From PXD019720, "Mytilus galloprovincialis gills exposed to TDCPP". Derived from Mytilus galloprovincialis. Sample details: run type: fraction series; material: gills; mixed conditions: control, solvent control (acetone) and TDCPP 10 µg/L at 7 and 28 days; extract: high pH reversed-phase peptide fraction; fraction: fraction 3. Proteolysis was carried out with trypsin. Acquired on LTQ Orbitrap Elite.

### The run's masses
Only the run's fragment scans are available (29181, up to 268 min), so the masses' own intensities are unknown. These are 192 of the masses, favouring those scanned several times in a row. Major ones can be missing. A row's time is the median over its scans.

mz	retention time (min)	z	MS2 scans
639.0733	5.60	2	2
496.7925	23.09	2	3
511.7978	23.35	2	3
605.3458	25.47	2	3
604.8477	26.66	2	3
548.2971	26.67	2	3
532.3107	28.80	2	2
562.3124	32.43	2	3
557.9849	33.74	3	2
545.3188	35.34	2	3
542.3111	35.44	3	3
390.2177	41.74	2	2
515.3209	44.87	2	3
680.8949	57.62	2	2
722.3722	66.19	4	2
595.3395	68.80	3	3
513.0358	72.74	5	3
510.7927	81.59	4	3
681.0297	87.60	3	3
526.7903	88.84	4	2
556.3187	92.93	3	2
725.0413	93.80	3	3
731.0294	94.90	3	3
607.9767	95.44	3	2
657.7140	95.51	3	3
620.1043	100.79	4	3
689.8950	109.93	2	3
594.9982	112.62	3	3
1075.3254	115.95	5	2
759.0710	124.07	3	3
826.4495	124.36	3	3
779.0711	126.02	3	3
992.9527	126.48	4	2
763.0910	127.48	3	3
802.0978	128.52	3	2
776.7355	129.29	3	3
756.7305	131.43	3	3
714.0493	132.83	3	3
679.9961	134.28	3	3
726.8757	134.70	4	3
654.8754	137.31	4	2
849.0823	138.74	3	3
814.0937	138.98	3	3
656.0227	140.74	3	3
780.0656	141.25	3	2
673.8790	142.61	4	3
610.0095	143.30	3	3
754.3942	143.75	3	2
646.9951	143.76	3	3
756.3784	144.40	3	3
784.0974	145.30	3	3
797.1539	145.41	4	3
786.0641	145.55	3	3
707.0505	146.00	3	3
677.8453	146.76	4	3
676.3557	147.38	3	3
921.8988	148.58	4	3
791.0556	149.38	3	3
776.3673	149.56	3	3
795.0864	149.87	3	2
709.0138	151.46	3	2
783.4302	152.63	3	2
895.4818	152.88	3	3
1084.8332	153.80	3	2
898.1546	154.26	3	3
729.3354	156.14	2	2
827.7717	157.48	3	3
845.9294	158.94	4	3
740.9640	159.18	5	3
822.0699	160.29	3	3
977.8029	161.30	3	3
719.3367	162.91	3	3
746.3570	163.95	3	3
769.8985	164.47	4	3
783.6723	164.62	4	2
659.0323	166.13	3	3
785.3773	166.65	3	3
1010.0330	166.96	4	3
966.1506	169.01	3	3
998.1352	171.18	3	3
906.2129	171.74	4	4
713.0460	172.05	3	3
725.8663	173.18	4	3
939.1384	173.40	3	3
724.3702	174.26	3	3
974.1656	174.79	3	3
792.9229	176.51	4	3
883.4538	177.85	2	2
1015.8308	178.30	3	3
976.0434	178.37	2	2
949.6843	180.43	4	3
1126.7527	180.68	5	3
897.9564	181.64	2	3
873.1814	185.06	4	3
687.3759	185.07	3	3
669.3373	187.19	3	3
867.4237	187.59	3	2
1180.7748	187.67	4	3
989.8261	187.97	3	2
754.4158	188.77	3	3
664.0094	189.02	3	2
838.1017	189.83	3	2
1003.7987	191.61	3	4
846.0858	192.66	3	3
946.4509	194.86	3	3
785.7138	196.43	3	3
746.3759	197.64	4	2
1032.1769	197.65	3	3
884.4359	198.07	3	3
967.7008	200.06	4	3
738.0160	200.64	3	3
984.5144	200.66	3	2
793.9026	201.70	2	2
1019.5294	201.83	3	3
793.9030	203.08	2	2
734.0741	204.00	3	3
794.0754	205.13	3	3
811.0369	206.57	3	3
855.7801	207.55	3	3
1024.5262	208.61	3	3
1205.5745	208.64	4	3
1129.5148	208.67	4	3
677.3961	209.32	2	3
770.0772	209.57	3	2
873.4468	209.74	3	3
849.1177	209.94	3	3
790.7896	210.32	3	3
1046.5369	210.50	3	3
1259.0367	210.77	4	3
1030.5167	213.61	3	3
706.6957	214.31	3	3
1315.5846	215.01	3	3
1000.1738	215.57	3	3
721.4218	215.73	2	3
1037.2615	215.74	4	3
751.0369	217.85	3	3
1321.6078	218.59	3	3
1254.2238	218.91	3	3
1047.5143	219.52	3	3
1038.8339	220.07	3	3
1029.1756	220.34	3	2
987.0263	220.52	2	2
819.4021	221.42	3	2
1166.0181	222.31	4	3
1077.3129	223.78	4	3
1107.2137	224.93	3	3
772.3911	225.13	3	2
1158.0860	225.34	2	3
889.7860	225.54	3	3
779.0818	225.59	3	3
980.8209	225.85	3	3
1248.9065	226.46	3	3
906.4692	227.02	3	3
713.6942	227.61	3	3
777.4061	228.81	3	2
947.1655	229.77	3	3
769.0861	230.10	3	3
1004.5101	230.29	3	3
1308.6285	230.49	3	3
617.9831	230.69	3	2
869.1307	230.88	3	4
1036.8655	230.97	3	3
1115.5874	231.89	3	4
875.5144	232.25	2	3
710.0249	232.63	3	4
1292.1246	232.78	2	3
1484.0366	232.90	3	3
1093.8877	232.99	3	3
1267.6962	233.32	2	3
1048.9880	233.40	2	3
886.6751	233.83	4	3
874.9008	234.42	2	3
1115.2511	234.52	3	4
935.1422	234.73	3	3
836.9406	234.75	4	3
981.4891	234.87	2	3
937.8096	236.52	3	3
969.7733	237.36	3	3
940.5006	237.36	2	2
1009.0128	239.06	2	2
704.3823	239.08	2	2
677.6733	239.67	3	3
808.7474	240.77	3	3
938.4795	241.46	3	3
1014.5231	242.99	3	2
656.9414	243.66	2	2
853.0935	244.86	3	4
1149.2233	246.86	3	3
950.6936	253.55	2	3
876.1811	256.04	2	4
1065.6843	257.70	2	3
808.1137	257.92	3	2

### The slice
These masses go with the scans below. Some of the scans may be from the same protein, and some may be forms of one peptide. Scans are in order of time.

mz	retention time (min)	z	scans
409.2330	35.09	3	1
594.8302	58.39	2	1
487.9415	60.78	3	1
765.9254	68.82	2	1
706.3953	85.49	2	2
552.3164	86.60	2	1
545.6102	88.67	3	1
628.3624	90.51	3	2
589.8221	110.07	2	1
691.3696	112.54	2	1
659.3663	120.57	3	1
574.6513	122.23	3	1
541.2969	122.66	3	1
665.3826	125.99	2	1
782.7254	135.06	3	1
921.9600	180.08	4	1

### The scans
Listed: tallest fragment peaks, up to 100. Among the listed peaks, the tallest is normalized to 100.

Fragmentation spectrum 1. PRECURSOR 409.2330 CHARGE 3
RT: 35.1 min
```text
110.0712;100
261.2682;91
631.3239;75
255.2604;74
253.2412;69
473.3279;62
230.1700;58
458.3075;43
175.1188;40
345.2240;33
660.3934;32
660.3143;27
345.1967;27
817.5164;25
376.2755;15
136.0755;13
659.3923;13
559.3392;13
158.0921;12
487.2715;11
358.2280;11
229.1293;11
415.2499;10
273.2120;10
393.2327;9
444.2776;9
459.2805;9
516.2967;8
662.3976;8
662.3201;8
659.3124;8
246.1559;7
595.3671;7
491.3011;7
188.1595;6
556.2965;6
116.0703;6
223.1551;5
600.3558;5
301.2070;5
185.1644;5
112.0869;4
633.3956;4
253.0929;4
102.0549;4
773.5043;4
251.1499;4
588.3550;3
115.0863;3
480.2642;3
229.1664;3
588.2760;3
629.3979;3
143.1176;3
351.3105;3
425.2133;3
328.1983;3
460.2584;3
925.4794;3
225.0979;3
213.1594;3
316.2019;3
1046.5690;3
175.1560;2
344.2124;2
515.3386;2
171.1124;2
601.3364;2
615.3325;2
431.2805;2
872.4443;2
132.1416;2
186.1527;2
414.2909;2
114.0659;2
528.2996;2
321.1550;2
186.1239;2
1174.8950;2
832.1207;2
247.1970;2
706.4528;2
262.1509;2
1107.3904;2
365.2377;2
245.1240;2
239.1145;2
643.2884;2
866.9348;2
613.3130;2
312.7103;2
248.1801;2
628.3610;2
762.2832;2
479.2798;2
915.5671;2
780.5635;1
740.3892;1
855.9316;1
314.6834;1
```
Call: [TMT6plex]-AGTGDHLVAR, probability 0.99
Protein: Caspase 7 (MGAL_10B031483, A0A8B6CH59)
Fragment ions: 110.0712 is imm(H); 112.0869 is imm(R-NH3); 158.0921 is y1-NH3; 175.1188 is y1; 229.1293 is y2-NH3; 230.1700 is cleaved tag; 246.1559 is y2; 273.2120 is a1; 301.2070 is b1; 328.1983 is y3-NH3; 345.2240 is y3; 358.2280 is b2; 431.2805 is a3; 458.3075 is y4; 459.2805 is b3; 516.2967 is b4; 595.3671 is y5; 613.3130 is b5-H2O; 631.3239 is b5; 925.4794 is y9

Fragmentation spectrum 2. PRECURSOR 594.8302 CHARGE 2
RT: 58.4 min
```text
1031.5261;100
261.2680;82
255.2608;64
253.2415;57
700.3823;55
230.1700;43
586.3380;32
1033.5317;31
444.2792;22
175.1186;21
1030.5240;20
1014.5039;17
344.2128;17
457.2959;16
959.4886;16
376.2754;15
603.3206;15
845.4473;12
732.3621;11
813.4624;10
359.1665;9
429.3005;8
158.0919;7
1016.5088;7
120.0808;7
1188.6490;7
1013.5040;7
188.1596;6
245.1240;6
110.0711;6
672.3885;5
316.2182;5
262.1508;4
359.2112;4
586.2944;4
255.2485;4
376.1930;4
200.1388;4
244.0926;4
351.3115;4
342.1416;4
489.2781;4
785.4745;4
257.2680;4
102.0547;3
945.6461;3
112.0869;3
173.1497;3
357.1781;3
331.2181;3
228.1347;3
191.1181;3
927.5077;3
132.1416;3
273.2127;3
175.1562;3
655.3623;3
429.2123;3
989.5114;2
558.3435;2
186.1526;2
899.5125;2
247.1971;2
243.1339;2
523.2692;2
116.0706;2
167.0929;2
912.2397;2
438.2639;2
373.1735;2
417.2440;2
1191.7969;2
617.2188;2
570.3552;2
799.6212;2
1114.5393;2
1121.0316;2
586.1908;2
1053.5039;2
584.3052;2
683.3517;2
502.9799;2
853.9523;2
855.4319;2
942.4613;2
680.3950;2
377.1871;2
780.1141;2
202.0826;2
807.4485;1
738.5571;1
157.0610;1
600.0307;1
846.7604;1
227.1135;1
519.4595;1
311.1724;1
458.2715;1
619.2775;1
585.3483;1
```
Call: [TMT6plex]-NIENINSR, probability 0.99
Protein: Large ribosomal subunit protein eL30 (MGAL_10B079550, A0A8B6BUM1)
Fragment ions: 102.0547 is imm(E); 112.0869 is imm(R-NH3); 158.0919 is y1-NH3; 175.1186 is y1; 230.1700 is cleaved tag; 245.1240 is y2-NH3; 262.1508 is y2; 316.2182 is a1; 344.2128 is b1; 357.1781 is int(IEN); 359.1665 is y3-NH3; 376.1930 is y3; 429.3005 is a2; 457.2959 is b2; 489.2781 is y4; 558.3435 is a3; 586.2944 is y5-NH3; 586.3380 is b3; 603.3206 is y5; 672.3885 is a4; 683.3517 is b4-NH3; 700.3823 is b4; 732.3621 is y6; 785.4745 is a5; 813.4624 is b5; 845.4473 is y7; 899.5125 is a6; 927.5077 is b6; 1188.6490 is p

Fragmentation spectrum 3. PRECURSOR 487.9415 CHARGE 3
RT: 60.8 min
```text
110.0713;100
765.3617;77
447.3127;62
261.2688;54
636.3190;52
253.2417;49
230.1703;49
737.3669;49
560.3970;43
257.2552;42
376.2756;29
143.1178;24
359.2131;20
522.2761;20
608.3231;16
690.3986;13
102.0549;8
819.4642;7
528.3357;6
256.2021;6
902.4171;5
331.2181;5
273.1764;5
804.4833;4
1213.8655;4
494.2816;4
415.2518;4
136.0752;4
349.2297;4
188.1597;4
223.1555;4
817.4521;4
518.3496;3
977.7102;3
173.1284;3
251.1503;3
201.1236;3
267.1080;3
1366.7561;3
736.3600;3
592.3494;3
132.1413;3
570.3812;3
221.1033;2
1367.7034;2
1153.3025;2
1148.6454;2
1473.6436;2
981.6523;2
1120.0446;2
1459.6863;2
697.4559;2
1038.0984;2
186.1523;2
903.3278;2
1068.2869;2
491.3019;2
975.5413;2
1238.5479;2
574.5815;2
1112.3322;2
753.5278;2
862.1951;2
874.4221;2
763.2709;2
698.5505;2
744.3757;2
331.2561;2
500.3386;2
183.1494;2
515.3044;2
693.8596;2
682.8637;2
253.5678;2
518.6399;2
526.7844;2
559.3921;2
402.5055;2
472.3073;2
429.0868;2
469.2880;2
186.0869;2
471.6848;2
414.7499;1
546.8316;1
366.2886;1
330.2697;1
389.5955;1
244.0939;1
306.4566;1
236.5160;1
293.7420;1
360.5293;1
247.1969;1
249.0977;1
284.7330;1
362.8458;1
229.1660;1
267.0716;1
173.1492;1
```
Call: [TMT6plex]-EYNEHLAK[TMT6plex], probability 0.99
Protein: Uncharacterized protein (MGAL_10B092277A, A0A8B6DA98)
Fragment ions: 102.0549 is imm(E); 110.0713 is imm(H); 136.0752 is imm(Y); 223.1555 is int(HL-CO); 230.1703 is cleaved tag; 244.0939 is int(NE); 249.0977 is int(EH-H2O); 251.1503 is int(HL); 267.1080 is int(EH); 331.2181 is a1; 349.2297 is y4++; 359.2131 is b1; 376.2756 is y1; 447.3127 is y2; 494.2816 is a2; 522.2761 is b2; 560.3970 is y3; 608.3231 is a3; 636.3190 is b3; 697.4559 is y4; 737.3669 is a4; 765.3617 is b4; 874.4221 is a5; 902.4171 is b5

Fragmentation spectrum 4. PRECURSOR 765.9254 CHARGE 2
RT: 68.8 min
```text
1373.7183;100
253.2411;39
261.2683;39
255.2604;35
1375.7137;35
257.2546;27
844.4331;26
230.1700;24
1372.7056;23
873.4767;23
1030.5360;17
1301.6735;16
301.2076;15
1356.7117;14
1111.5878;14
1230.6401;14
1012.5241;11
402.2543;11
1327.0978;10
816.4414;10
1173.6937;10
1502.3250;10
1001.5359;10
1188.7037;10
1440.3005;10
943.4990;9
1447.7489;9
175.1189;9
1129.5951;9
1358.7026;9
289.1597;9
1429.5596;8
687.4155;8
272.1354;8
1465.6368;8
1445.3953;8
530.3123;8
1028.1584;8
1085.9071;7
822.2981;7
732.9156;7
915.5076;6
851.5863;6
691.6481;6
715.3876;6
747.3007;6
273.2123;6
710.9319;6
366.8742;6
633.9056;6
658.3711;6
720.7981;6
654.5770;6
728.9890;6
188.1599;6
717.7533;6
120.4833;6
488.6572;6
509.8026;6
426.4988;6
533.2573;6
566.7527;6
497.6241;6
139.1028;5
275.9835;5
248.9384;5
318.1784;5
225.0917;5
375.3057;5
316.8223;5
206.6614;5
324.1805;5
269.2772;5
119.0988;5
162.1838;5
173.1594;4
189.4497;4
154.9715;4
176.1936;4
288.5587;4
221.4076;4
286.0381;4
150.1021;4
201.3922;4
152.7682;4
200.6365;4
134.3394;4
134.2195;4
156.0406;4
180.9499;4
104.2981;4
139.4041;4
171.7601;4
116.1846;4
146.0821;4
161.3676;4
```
Call: [TMT6plex]-ATQQGEVSVINR, probability 0.99
Protein: Uncharacterized protein (MGAL_10B092277A, A0A8B6DA98)
Fragment ions: 175.1189 is y1; 230.1700 is cleaved tag; 272.1354 is y2-NH3; 273.2123 is a1; 289.1597 is y2; 301.2076 is b1; 402.2543 is b2; 530.3123 is b3; 658.3711 is b4; 687.4155 is y6; 715.3876 is b5; 816.4414 is a6; 844.4331 is b6; 873.4767 is y8; 915.5076 is a7; 943.4990 is b7; 1001.5359 is y9; 1012.5241 is b8-H2O; 1030.5360 is b8; 1111.5878 is b9-H2O; 1129.5951 is b9; 1230.6401 is y11; 1356.7117 is b11

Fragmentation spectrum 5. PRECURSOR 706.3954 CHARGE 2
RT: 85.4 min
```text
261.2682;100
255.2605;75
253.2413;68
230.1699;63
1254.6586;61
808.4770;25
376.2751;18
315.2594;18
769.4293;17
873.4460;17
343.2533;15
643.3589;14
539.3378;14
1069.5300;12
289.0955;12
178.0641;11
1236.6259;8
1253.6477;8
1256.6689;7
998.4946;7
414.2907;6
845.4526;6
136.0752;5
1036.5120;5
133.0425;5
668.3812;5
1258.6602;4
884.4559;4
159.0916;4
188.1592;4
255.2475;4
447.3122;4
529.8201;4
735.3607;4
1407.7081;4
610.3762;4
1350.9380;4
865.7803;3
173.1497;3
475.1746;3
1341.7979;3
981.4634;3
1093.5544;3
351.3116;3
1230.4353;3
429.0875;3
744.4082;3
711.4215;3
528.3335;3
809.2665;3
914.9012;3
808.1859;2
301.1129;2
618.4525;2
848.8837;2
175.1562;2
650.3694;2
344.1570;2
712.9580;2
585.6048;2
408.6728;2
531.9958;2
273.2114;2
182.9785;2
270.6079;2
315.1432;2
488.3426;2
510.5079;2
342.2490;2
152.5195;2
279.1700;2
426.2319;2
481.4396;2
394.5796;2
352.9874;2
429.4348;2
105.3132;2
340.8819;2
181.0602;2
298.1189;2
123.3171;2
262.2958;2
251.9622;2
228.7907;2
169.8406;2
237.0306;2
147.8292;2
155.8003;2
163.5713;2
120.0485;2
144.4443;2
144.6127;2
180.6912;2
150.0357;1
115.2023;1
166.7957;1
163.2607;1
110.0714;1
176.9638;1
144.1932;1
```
Call: [TMT6plex]-LANDTEYK[TMT6plex], probability 0.99
Protein: DUF5580 domain-containing protein (MGAL_10B053419, A0A8B6D7Z3)
Fragment ions: 136.0752 is imm(Y); 230.1699 is cleaved tag; 301.1129 is int(AND); 315.2594 is a1; 343.2533 is b1; 376.2751 is y1; 414.2907 is b2; 528.3335 is b3; 539.3378 is y2; 643.3589 is b4; 650.3694 is y3-H2O; 668.3812 is y3; 744.4082 is b5; 769.4293 is y4; 845.4526 is a6; 873.4460 is b6; 884.4559 is y5; 981.4634 is y6-NH3; 998.4946 is y6; 1036.5120 is b7; 1069.5300 is y7

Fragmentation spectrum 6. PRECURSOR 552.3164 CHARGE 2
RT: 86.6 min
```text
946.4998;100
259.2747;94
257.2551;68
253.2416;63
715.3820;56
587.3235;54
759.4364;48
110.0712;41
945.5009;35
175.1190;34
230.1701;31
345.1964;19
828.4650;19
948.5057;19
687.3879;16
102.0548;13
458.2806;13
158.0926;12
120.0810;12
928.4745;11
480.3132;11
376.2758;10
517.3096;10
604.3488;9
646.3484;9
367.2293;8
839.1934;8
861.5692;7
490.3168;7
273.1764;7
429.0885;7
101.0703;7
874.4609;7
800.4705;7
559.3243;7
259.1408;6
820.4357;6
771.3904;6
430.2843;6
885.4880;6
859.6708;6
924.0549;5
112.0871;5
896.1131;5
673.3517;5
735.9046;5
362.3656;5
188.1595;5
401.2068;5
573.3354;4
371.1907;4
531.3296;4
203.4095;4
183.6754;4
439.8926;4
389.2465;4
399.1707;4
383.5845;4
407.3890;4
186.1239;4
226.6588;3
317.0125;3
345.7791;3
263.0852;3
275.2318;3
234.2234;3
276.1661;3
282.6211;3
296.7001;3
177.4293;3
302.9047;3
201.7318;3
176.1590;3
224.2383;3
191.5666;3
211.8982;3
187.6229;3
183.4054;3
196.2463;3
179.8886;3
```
Call: [TMT6plex]-DIEQLTR, probability 0.95
Protein: Cilia- and flagella-associated protein 58 central coiled coil domain-containing protein (MGAL_10B020598, A0A8B6DMR2)
Fragment ions: 101.0703 is imm(Q); 102.0548 is imm(E); 112.0871 is imm(R-NH3); 158.0926 is y1-NH3; 175.1190 is y1; 230.1701 is cleaved tag; 259.1408 is y2-NH3; 276.1661 is y2; 345.1964 is b1; 371.1907 is int(IEQ); 389.2465 is y3; 430.2843 is a2; 458.2806 is b2; 517.3096 is y4; 559.3243 is a3; 587.3235 is b3; 646.3484 is y5; 687.3879 is a4; 715.3820 is b4; 759.4364 is y6; 800.4705 is a5; 828.4650 is b5

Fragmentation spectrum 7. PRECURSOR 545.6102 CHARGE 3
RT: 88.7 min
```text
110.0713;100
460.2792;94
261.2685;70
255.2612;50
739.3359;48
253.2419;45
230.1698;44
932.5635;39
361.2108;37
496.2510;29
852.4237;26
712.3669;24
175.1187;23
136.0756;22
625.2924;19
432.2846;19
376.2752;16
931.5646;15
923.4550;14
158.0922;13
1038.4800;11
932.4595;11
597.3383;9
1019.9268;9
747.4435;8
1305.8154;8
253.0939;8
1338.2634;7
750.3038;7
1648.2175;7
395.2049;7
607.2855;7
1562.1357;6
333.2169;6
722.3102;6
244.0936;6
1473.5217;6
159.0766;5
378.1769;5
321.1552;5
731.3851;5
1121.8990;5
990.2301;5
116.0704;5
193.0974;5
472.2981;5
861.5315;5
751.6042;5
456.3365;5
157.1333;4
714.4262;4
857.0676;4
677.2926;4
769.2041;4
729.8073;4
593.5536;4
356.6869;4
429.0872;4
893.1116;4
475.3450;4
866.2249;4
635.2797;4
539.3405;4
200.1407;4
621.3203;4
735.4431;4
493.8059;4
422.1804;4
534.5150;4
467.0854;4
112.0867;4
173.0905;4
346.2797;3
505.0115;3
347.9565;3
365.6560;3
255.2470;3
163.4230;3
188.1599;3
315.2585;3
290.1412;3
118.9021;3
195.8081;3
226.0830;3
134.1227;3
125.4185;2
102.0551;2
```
Call: [TMT6plex]-MVHDALNETGYR, probability 0.99
Protein: DUF5580 domain-containing protein (MGAL_10B053419, A0A8B6D7Z3)
Fragment ions: 102.0551 is imm(E); 110.0713 is imm(H); 112.0867 is imm(R-NH3); 136.0756 is imm(Y); 158.0922 is y1-NH3; 159.0766 is int(TG); 175.1187 is y1; 226.0830 is int(NE-H2O); 230.1698 is cleaved tag; 244.0936 is int(NE); 253.0939 is int(HD); 321.1552 is y2-NH3; 333.2169 is a1; 356.6869 is b4++; 361.2108 is b1; 378.1769 is y3-NH3; 395.2049 is y3; 432.2846 is a2; 460.2792 is b2; 496.2510 is y4; 597.3383 is b3; 607.2855 is y5-H2O; 625.2924 is y5; 712.3669 is b4; 722.3102 is y6-NH3; 739.3359 is y6; 852.4237 is y7; 923.4550 is y8; 1038.4800 is y9

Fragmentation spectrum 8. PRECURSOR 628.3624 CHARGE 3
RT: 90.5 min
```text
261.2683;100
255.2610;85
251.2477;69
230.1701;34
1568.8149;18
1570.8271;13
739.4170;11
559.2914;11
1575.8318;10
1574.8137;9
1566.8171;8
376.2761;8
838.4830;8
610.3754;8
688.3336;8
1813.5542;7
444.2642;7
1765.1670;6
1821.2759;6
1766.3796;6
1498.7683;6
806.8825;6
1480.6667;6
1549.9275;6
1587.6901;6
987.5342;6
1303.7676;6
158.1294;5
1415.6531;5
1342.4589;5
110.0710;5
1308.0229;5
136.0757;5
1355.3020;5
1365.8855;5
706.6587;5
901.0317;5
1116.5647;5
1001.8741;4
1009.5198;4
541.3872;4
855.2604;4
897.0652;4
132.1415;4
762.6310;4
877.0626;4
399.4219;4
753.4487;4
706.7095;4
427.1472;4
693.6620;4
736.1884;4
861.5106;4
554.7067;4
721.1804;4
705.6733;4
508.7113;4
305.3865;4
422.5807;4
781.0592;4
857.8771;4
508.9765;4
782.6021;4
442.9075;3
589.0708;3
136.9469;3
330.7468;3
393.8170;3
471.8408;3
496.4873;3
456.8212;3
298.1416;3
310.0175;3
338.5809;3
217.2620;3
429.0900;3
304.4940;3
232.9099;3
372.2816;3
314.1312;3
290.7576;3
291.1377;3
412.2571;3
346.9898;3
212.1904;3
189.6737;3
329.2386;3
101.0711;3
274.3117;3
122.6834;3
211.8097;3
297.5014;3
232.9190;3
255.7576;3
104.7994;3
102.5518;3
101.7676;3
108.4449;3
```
Call: [TMT6plex]-VDDEK[TMT6plex]VEYAK[TMT6plex], probability 0.90
Protein: Sarcoplasmic reticulum histidine-rich calcium-binding protein (MGAL_10B062882, A0A8B6BNY1)
Fragment ions: 136.0757 is imm(Y); 230.1701 is cleaved tag; 329.2386 is b1; 376.2761 is y1; 444.2642 is b2; 559.2914 is b3; 610.3754 is y3; 688.3336 is b4; 739.4170 is y4; 838.4830 is y5

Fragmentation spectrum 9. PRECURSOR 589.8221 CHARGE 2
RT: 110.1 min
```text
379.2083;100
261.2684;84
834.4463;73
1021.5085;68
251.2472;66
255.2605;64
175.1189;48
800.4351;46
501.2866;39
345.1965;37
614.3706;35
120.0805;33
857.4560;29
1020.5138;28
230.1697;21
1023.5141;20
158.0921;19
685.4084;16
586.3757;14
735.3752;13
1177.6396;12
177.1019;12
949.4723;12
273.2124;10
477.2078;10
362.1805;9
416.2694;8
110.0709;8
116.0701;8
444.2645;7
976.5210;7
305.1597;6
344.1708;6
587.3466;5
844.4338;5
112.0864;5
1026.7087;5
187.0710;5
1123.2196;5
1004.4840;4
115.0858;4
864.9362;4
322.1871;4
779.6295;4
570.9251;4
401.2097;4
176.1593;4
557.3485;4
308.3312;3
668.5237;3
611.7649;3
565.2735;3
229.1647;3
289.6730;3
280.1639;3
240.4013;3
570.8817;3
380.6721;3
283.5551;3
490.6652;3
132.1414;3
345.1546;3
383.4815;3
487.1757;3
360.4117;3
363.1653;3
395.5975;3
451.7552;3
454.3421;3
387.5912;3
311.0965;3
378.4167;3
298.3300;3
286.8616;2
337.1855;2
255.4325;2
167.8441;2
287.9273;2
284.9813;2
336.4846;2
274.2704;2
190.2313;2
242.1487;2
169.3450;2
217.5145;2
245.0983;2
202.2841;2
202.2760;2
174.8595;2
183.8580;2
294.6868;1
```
Call: [TMT6plex]-DVGLADGFR, probability 0.99
Protein: Histidine triad (HIT) family protein (MGAL_10B094417, A0A8B6C7Q3)
Fragment ions: 112.0864 is imm(R-NH3); 120.0805 is imm(F); 158.0921 is y1-NH3; 175.1189 is y1; 187.0710 is int(AD); 230.1697 is cleaved tag; 242.1487 is int(GLA); 305.1597 is y2-NH3; 322.1871 is y2; 345.1965 is b1; 362.1805 is y3-NH3; 379.2083 is y3; 416.2694 is a2; 444.2645 is b2; 477.2078 is y4-NH3; 501.2866 is b3; 565.2735 is y5; 586.3757 is a4; 614.3706 is b4; 685.4084 is b5; 735.3752 is y7; 800.4351 is b6; 834.4463 is y8; 857.4560 is b7

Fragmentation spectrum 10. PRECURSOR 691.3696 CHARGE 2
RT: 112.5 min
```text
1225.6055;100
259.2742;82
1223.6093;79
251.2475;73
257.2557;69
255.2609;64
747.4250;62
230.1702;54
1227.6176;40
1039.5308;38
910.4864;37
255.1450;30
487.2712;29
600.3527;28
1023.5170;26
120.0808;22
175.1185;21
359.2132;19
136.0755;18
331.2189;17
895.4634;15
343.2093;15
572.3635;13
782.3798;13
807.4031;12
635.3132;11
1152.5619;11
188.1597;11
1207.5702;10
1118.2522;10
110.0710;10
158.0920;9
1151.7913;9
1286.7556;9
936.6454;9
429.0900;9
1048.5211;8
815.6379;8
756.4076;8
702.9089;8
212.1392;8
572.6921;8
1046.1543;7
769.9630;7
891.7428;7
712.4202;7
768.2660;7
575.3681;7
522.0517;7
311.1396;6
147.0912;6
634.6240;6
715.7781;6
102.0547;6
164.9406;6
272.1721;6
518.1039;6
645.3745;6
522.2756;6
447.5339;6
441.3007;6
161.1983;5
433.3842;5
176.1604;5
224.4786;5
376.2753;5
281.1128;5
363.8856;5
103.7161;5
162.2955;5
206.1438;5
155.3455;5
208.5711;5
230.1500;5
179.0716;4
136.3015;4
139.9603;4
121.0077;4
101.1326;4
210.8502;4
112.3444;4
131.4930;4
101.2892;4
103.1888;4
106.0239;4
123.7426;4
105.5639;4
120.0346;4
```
Call: [TMT6plex]-EQLFYEAPR, probability 0.99
Protein: Echinoderm microtubule-associated protein-like 6 (MGAL_10B049191, A0A8B6BJR3)
Fragment ions: 102.0547 is imm(E); 120.0808 is imm(F); 136.0755 is imm(Y); 158.0920 is y1-NH3; 175.1185 is y1; 230.1702 is cleaved tag; 255.1450 is y2-NH3; 272.1721 is y2; 331.2189 is a1; 343.2093 is y3; 359.2132 is b1; 487.2712 is b2; 572.3635 is a3; 600.3527 is b3; 635.3132 is y5; 747.4250 is b4; 782.3798 is y6; 895.4634 is y7; 910.4864 is b5; 1023.5170 is y8; 1039.5308 is b6

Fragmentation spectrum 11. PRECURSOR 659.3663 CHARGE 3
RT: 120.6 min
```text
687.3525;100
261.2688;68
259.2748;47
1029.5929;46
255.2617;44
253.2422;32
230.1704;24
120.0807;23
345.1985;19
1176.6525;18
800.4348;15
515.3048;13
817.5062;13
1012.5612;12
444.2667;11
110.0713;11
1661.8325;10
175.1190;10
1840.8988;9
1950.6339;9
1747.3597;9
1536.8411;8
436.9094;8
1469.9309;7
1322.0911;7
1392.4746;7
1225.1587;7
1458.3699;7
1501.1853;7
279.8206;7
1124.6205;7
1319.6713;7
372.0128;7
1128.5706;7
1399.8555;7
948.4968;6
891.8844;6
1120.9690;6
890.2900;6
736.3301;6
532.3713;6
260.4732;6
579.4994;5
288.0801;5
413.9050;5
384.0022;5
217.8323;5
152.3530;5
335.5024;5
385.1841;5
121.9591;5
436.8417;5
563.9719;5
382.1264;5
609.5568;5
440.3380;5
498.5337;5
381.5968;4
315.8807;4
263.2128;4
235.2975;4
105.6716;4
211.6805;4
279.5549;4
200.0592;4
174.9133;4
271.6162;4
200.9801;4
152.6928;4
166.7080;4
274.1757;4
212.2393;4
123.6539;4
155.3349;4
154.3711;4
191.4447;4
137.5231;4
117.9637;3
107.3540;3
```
Call: [TMT6plex]-DVAGDIFPDGEVK[TMT6plex]R, probability 0.99
Protein: Glucose-6-phosphate 1-dehydrogenase (MGAL_10B052569, A0A8B6F4F8)
Fragment ions: 120.0807 is imm(F); 175.1190 is y1; 230.1704 is cleaved tag; 345.1985 is b1; 444.2667 is b2; 515.3048 is b3; 532.3713 is y2; 687.3525 is b5; 800.4348 is b6; 817.5062 is y5; 1012.5612 is y7-NH3; 1029.5929 is y7; 1176.6525 is y8

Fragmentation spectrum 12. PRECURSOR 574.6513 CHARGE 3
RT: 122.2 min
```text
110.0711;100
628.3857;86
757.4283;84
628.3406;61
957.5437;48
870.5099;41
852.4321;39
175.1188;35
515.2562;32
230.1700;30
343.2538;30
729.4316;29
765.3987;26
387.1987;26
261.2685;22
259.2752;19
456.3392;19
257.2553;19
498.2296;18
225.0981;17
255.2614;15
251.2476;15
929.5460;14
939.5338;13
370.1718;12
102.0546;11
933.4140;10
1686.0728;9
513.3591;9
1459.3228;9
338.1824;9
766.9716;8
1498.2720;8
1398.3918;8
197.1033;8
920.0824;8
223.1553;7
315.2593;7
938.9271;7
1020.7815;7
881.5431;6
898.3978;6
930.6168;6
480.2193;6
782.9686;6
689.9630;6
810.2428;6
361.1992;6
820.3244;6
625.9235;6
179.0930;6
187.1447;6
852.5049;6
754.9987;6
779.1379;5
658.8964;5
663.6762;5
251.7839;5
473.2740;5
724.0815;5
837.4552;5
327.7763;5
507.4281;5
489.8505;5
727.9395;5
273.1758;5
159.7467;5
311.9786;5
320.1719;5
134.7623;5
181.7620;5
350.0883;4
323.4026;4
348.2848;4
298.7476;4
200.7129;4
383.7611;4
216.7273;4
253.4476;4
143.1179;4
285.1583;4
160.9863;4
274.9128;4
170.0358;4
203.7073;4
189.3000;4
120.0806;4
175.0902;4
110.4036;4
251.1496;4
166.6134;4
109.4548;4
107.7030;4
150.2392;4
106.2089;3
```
Call: [TMT6plex]-IIGDELSHIQPDR, probability 0.99
Protein: DUF5580 domain-containing protein (MGAL_10B053419, A0A8B6D7Z3)
Fragment ions: 102.0546 is imm(E); 110.0711 is imm(H); 175.1188 is y1; 197.1033 is int(SH-CO); 223.1553 is int(HI-CO); 225.0981 is int(SH); 230.1700 is cleaved tag; 251.1496 is int(HI); 315.2593 is a1; 320.1719 is int(LSH-H2O); 338.1824 is int(LSH); 343.2538 is b1; 370.1718 is y3-NH3; 387.1987 is y3; 456.3392 is b2; 498.2296 is y4-NH3; 513.3591 is b3; 515.2562 is y4; 628.3406 is y5; 628.3857 is b4; 729.4316 is a5; 757.4283 is b5; 765.3987 is y6; 852.4321 is y7; 852.5049 is b6-H2O; 870.5099 is b6; 929.5460 is a7; 939.5338 is b7-H2O; 957.5437 is b7

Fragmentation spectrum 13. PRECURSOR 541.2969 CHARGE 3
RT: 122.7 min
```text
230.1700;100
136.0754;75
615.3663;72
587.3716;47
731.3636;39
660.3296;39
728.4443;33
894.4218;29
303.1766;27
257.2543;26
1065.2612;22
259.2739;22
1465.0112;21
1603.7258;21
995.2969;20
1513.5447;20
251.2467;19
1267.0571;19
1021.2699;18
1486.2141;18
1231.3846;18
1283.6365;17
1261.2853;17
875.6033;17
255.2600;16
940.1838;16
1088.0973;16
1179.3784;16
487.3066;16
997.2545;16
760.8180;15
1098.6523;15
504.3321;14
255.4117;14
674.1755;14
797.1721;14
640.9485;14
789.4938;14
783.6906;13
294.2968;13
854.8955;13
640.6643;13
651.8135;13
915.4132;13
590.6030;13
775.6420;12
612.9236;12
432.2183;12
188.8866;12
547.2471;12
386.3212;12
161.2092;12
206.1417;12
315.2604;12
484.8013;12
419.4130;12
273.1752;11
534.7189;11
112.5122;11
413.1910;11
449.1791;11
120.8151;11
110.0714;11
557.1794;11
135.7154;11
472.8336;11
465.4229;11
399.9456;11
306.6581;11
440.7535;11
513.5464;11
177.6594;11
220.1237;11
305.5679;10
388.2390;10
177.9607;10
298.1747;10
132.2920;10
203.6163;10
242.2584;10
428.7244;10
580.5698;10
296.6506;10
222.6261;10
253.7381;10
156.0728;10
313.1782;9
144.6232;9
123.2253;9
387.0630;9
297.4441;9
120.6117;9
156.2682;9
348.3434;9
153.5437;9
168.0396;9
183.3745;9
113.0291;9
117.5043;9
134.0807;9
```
Call: [TMT6plex]-LSGQLYAIDEQR, probability 0.99
Protein: DUF5580 domain-containing protein (MGAL_10B053419, A0A8B6D7Z3)
Fragment ions: 136.0754 is imm(Y); 230.1700 is cleaved tag; 303.1766 is y2; 315.2604 is a1; 432.2183 is y3; 487.3066 is b3; 547.2471 is y4; 587.3716 is a4; 615.3663 is b4; 660.3296 is y5; 728.4443 is b5; 731.3636 is y6; 894.4218 is y7

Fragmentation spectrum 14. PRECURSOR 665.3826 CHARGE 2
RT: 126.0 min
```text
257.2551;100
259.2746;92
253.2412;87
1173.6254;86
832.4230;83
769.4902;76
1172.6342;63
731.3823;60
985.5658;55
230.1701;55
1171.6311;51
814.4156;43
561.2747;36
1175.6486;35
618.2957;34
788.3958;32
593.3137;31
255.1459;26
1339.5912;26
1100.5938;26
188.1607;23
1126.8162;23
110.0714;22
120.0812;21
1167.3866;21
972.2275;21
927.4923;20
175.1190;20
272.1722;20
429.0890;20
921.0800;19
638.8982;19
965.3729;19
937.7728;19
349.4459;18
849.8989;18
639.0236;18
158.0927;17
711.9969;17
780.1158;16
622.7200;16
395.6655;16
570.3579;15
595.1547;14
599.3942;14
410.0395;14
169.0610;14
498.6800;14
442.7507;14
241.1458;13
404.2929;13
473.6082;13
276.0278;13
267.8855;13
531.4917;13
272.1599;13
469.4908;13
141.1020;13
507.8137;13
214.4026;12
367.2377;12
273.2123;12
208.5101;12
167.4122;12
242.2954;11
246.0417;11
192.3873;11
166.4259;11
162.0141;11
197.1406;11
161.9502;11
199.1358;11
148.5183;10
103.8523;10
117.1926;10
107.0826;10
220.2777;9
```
Call: [TMT6plex]-DTDGLTILPR, probability 0.99
Protein: Alanine--tRNA ligase (MGAL_10B044432, A0A8B6C9A5)
Fragment ions: 158.0927 is y1-NH3; 175.1190 is y1; 230.1701 is cleaved tag; 255.1459 is y2-NH3; 272.1599 is int(GLT); 272.1722 is y2; 561.2747 is b3; 599.3942 is y5; 618.2957 is b4; 731.3823 is b5; 769.4902 is y7; 814.4156 is b6-H2O; 832.4230 is b6; 927.4923 is b7-H2O; 985.5658 is y9

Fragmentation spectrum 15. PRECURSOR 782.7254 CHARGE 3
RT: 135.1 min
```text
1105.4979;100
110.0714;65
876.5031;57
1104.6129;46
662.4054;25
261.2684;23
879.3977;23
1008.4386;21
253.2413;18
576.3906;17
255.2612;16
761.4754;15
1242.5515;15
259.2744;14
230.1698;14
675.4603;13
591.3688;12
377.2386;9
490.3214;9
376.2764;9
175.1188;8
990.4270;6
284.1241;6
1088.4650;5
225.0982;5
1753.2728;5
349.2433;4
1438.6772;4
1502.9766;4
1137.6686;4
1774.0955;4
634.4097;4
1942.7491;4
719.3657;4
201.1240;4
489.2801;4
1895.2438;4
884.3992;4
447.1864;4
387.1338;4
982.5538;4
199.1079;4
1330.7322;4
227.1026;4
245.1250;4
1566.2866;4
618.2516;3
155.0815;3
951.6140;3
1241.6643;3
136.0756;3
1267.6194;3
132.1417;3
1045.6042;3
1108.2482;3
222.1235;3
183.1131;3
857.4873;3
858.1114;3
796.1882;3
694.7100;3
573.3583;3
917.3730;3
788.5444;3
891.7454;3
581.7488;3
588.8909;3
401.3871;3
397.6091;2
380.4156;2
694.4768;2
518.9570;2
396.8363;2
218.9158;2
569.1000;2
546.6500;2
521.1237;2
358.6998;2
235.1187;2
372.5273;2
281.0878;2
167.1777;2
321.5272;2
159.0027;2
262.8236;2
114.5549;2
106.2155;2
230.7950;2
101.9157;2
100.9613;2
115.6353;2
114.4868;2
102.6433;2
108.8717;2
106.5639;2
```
Call: [TMT6plex]-FITAVDIDHPEC[Carbamidomethyl]TENLSR, probability 0.99
Protein: Glutathione S-transferase kappa (MGAL_10B065926, A0A8B6DPN9)
Fragment ions: 110.0714 is imm(H); 175.1188 is y1; 183.1131 is int(LS-H2O); 199.1079 is int(PE-CO); 201.1240 is int(LS); 227.1026 is int(PE); 230.1698 is cleaved tag; 235.1187 is int(HP); 245.1250 is y2-NH3; 349.2433 is a1; 377.2386 is b1; 387.1338 is int(PEC[Carbamidomethyl]); 489.2801 is y4; 490.3214 is b2; 573.3583 is b3-H2O; 591.3688 is b3; 634.4097 is a4; 662.4054 is b4; 719.3657 is y6; 761.4754 is b5; 876.5031 is b6; 879.3977 is y7; 990.4270 is y8-H2O; 1008.4386 is y8; 1088.4650 is y9-NH3; 1104.6129 is b8; 1105.4979 is y9; 1241.6643 is b9; 1242.5515 is y10

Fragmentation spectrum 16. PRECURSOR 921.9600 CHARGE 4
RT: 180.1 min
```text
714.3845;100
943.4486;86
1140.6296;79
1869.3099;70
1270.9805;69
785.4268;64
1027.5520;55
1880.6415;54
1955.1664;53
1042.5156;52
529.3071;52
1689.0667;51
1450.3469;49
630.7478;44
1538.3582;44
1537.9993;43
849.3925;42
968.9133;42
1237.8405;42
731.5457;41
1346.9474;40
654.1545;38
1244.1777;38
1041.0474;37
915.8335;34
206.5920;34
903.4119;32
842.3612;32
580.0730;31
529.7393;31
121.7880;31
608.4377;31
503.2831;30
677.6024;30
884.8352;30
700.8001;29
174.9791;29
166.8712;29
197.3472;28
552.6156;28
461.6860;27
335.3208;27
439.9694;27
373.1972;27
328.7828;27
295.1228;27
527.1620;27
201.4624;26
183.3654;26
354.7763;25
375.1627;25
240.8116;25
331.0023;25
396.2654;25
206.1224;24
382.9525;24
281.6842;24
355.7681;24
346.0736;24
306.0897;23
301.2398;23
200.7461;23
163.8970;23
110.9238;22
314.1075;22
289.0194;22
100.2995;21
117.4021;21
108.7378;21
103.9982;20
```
Call: [TMT6plex]-IC[Carbamidomethyl]PNNDVTTQVSQEC[Carbamidomethyl]LDQNVLELAGQPGVTR, probability 0.90
Protein: Chitin-binding type-4 domain-containing protein (MGAL_10B015000, A0A8B6E4C4)
Fragment ions: 503.2831 is b2; 529.3071 is y5; 714.3845 is b4; 785.4268 is y8; 943.4486 is b6; 1027.5520 is y10; 1042.5156 is b7; 1140.6296 is y11

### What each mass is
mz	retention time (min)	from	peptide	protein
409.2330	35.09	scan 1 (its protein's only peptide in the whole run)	[TMT6plex]-AGTGDHLVAR	Caspase 7 (A0A8B6CH59) (rests on one peptide)
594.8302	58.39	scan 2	[TMT6plex]-NIENINSR	Large ribosomal subunit protein eL30 (A0A8B6BUM1)
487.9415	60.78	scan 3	[TMT6plex]-EYNEHLAK[TMT6plex]	Uncharacterized protein (A0A8B6DA98)
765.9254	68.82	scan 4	[TMT6plex]-ATQQGEVSVINR	Uncharacterized protein (A0A8B6DA98)
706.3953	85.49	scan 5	[TMT6plex]-LANDTEYK[TMT6plex]	DUF5580 domain-containing protein (A0A8B6D7Z3)
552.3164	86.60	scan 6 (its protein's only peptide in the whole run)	[TMT6plex]-DIEQLTR	Cilia- and flagella-associated protein 58 central coiled coil domain-containing protein (A0A8B6DMR2) (rests on one peptide)
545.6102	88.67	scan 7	[TMT6plex]-MVHDALNETGYR	DUF5580 domain-containing protein (A0A8B6D7Z3)
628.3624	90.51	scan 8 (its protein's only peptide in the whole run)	[TMT6plex]-VDDEK[TMT6plex]VEYAK[TMT6plex]	Sarcoplasmic reticulum histidine-rich calcium-binding protein (A0A8B6BNY1) (rests on one peptide)
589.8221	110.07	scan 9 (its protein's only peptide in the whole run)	[TMT6plex]-DVGLADGFR	Histidine triad (HIT) family protein (A0A8B6C7Q3) (rests on one peptide)
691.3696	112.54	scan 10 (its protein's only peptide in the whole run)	[TMT6plex]-EQLFYEAPR	Echinoderm microtubule-associated protein-like 6 (A0A8B6BJR3) (rests on one peptide)
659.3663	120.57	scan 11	[TMT6plex]-DVAGDIFPDGEVK[TMT6plex]R	Glucose-6-phosphate 1-dehydrogenase (A0A8B6F4F8)
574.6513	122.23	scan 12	[TMT6plex]-IIGDELSHIQPDR	DUF5580 domain-containing protein (A0A8B6D7Z3)
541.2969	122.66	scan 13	[TMT6plex]-LSGQLYAIDEQR	DUF5580 domain-containing protein (A0A8B6D7Z3)
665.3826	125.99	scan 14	[TMT6plex]-DTDGLTILPR	Alanine--tRNA ligase (A0A8B6C9A5)
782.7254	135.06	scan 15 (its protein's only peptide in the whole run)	[TMT6plex]-FITAVDIDHPEC[Carbamidomethyl]TENLSR	Glutathione S-transferase kappa (A0A8B6DPN9) (rests on one peptide)
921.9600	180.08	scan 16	[TMT6plex]-IC[Carbamidomethyl]PNNDVTTQVSQEC[Carbamidomethyl]LDQNVLELAGQPGVTR	Chitin-binding type-4 domain-containing protein (A0A8B6E4C4)

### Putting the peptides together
- Scans 3 and 4: 2 peptides of Uncharacterized protein (MGAL_10B092277A, A0A8B6DA98). These scans cover residues 199-210 and 465-472 of its 588 residues.
- Scans 5, 7, 12 and 13: 4 peptides of DUF5580 domain-containing protein (MGAL_10B053419, A0A8B6D7Z3). These scans cover residues 201-208, 295-307, 426-437 and 649-660 of its 724 residues.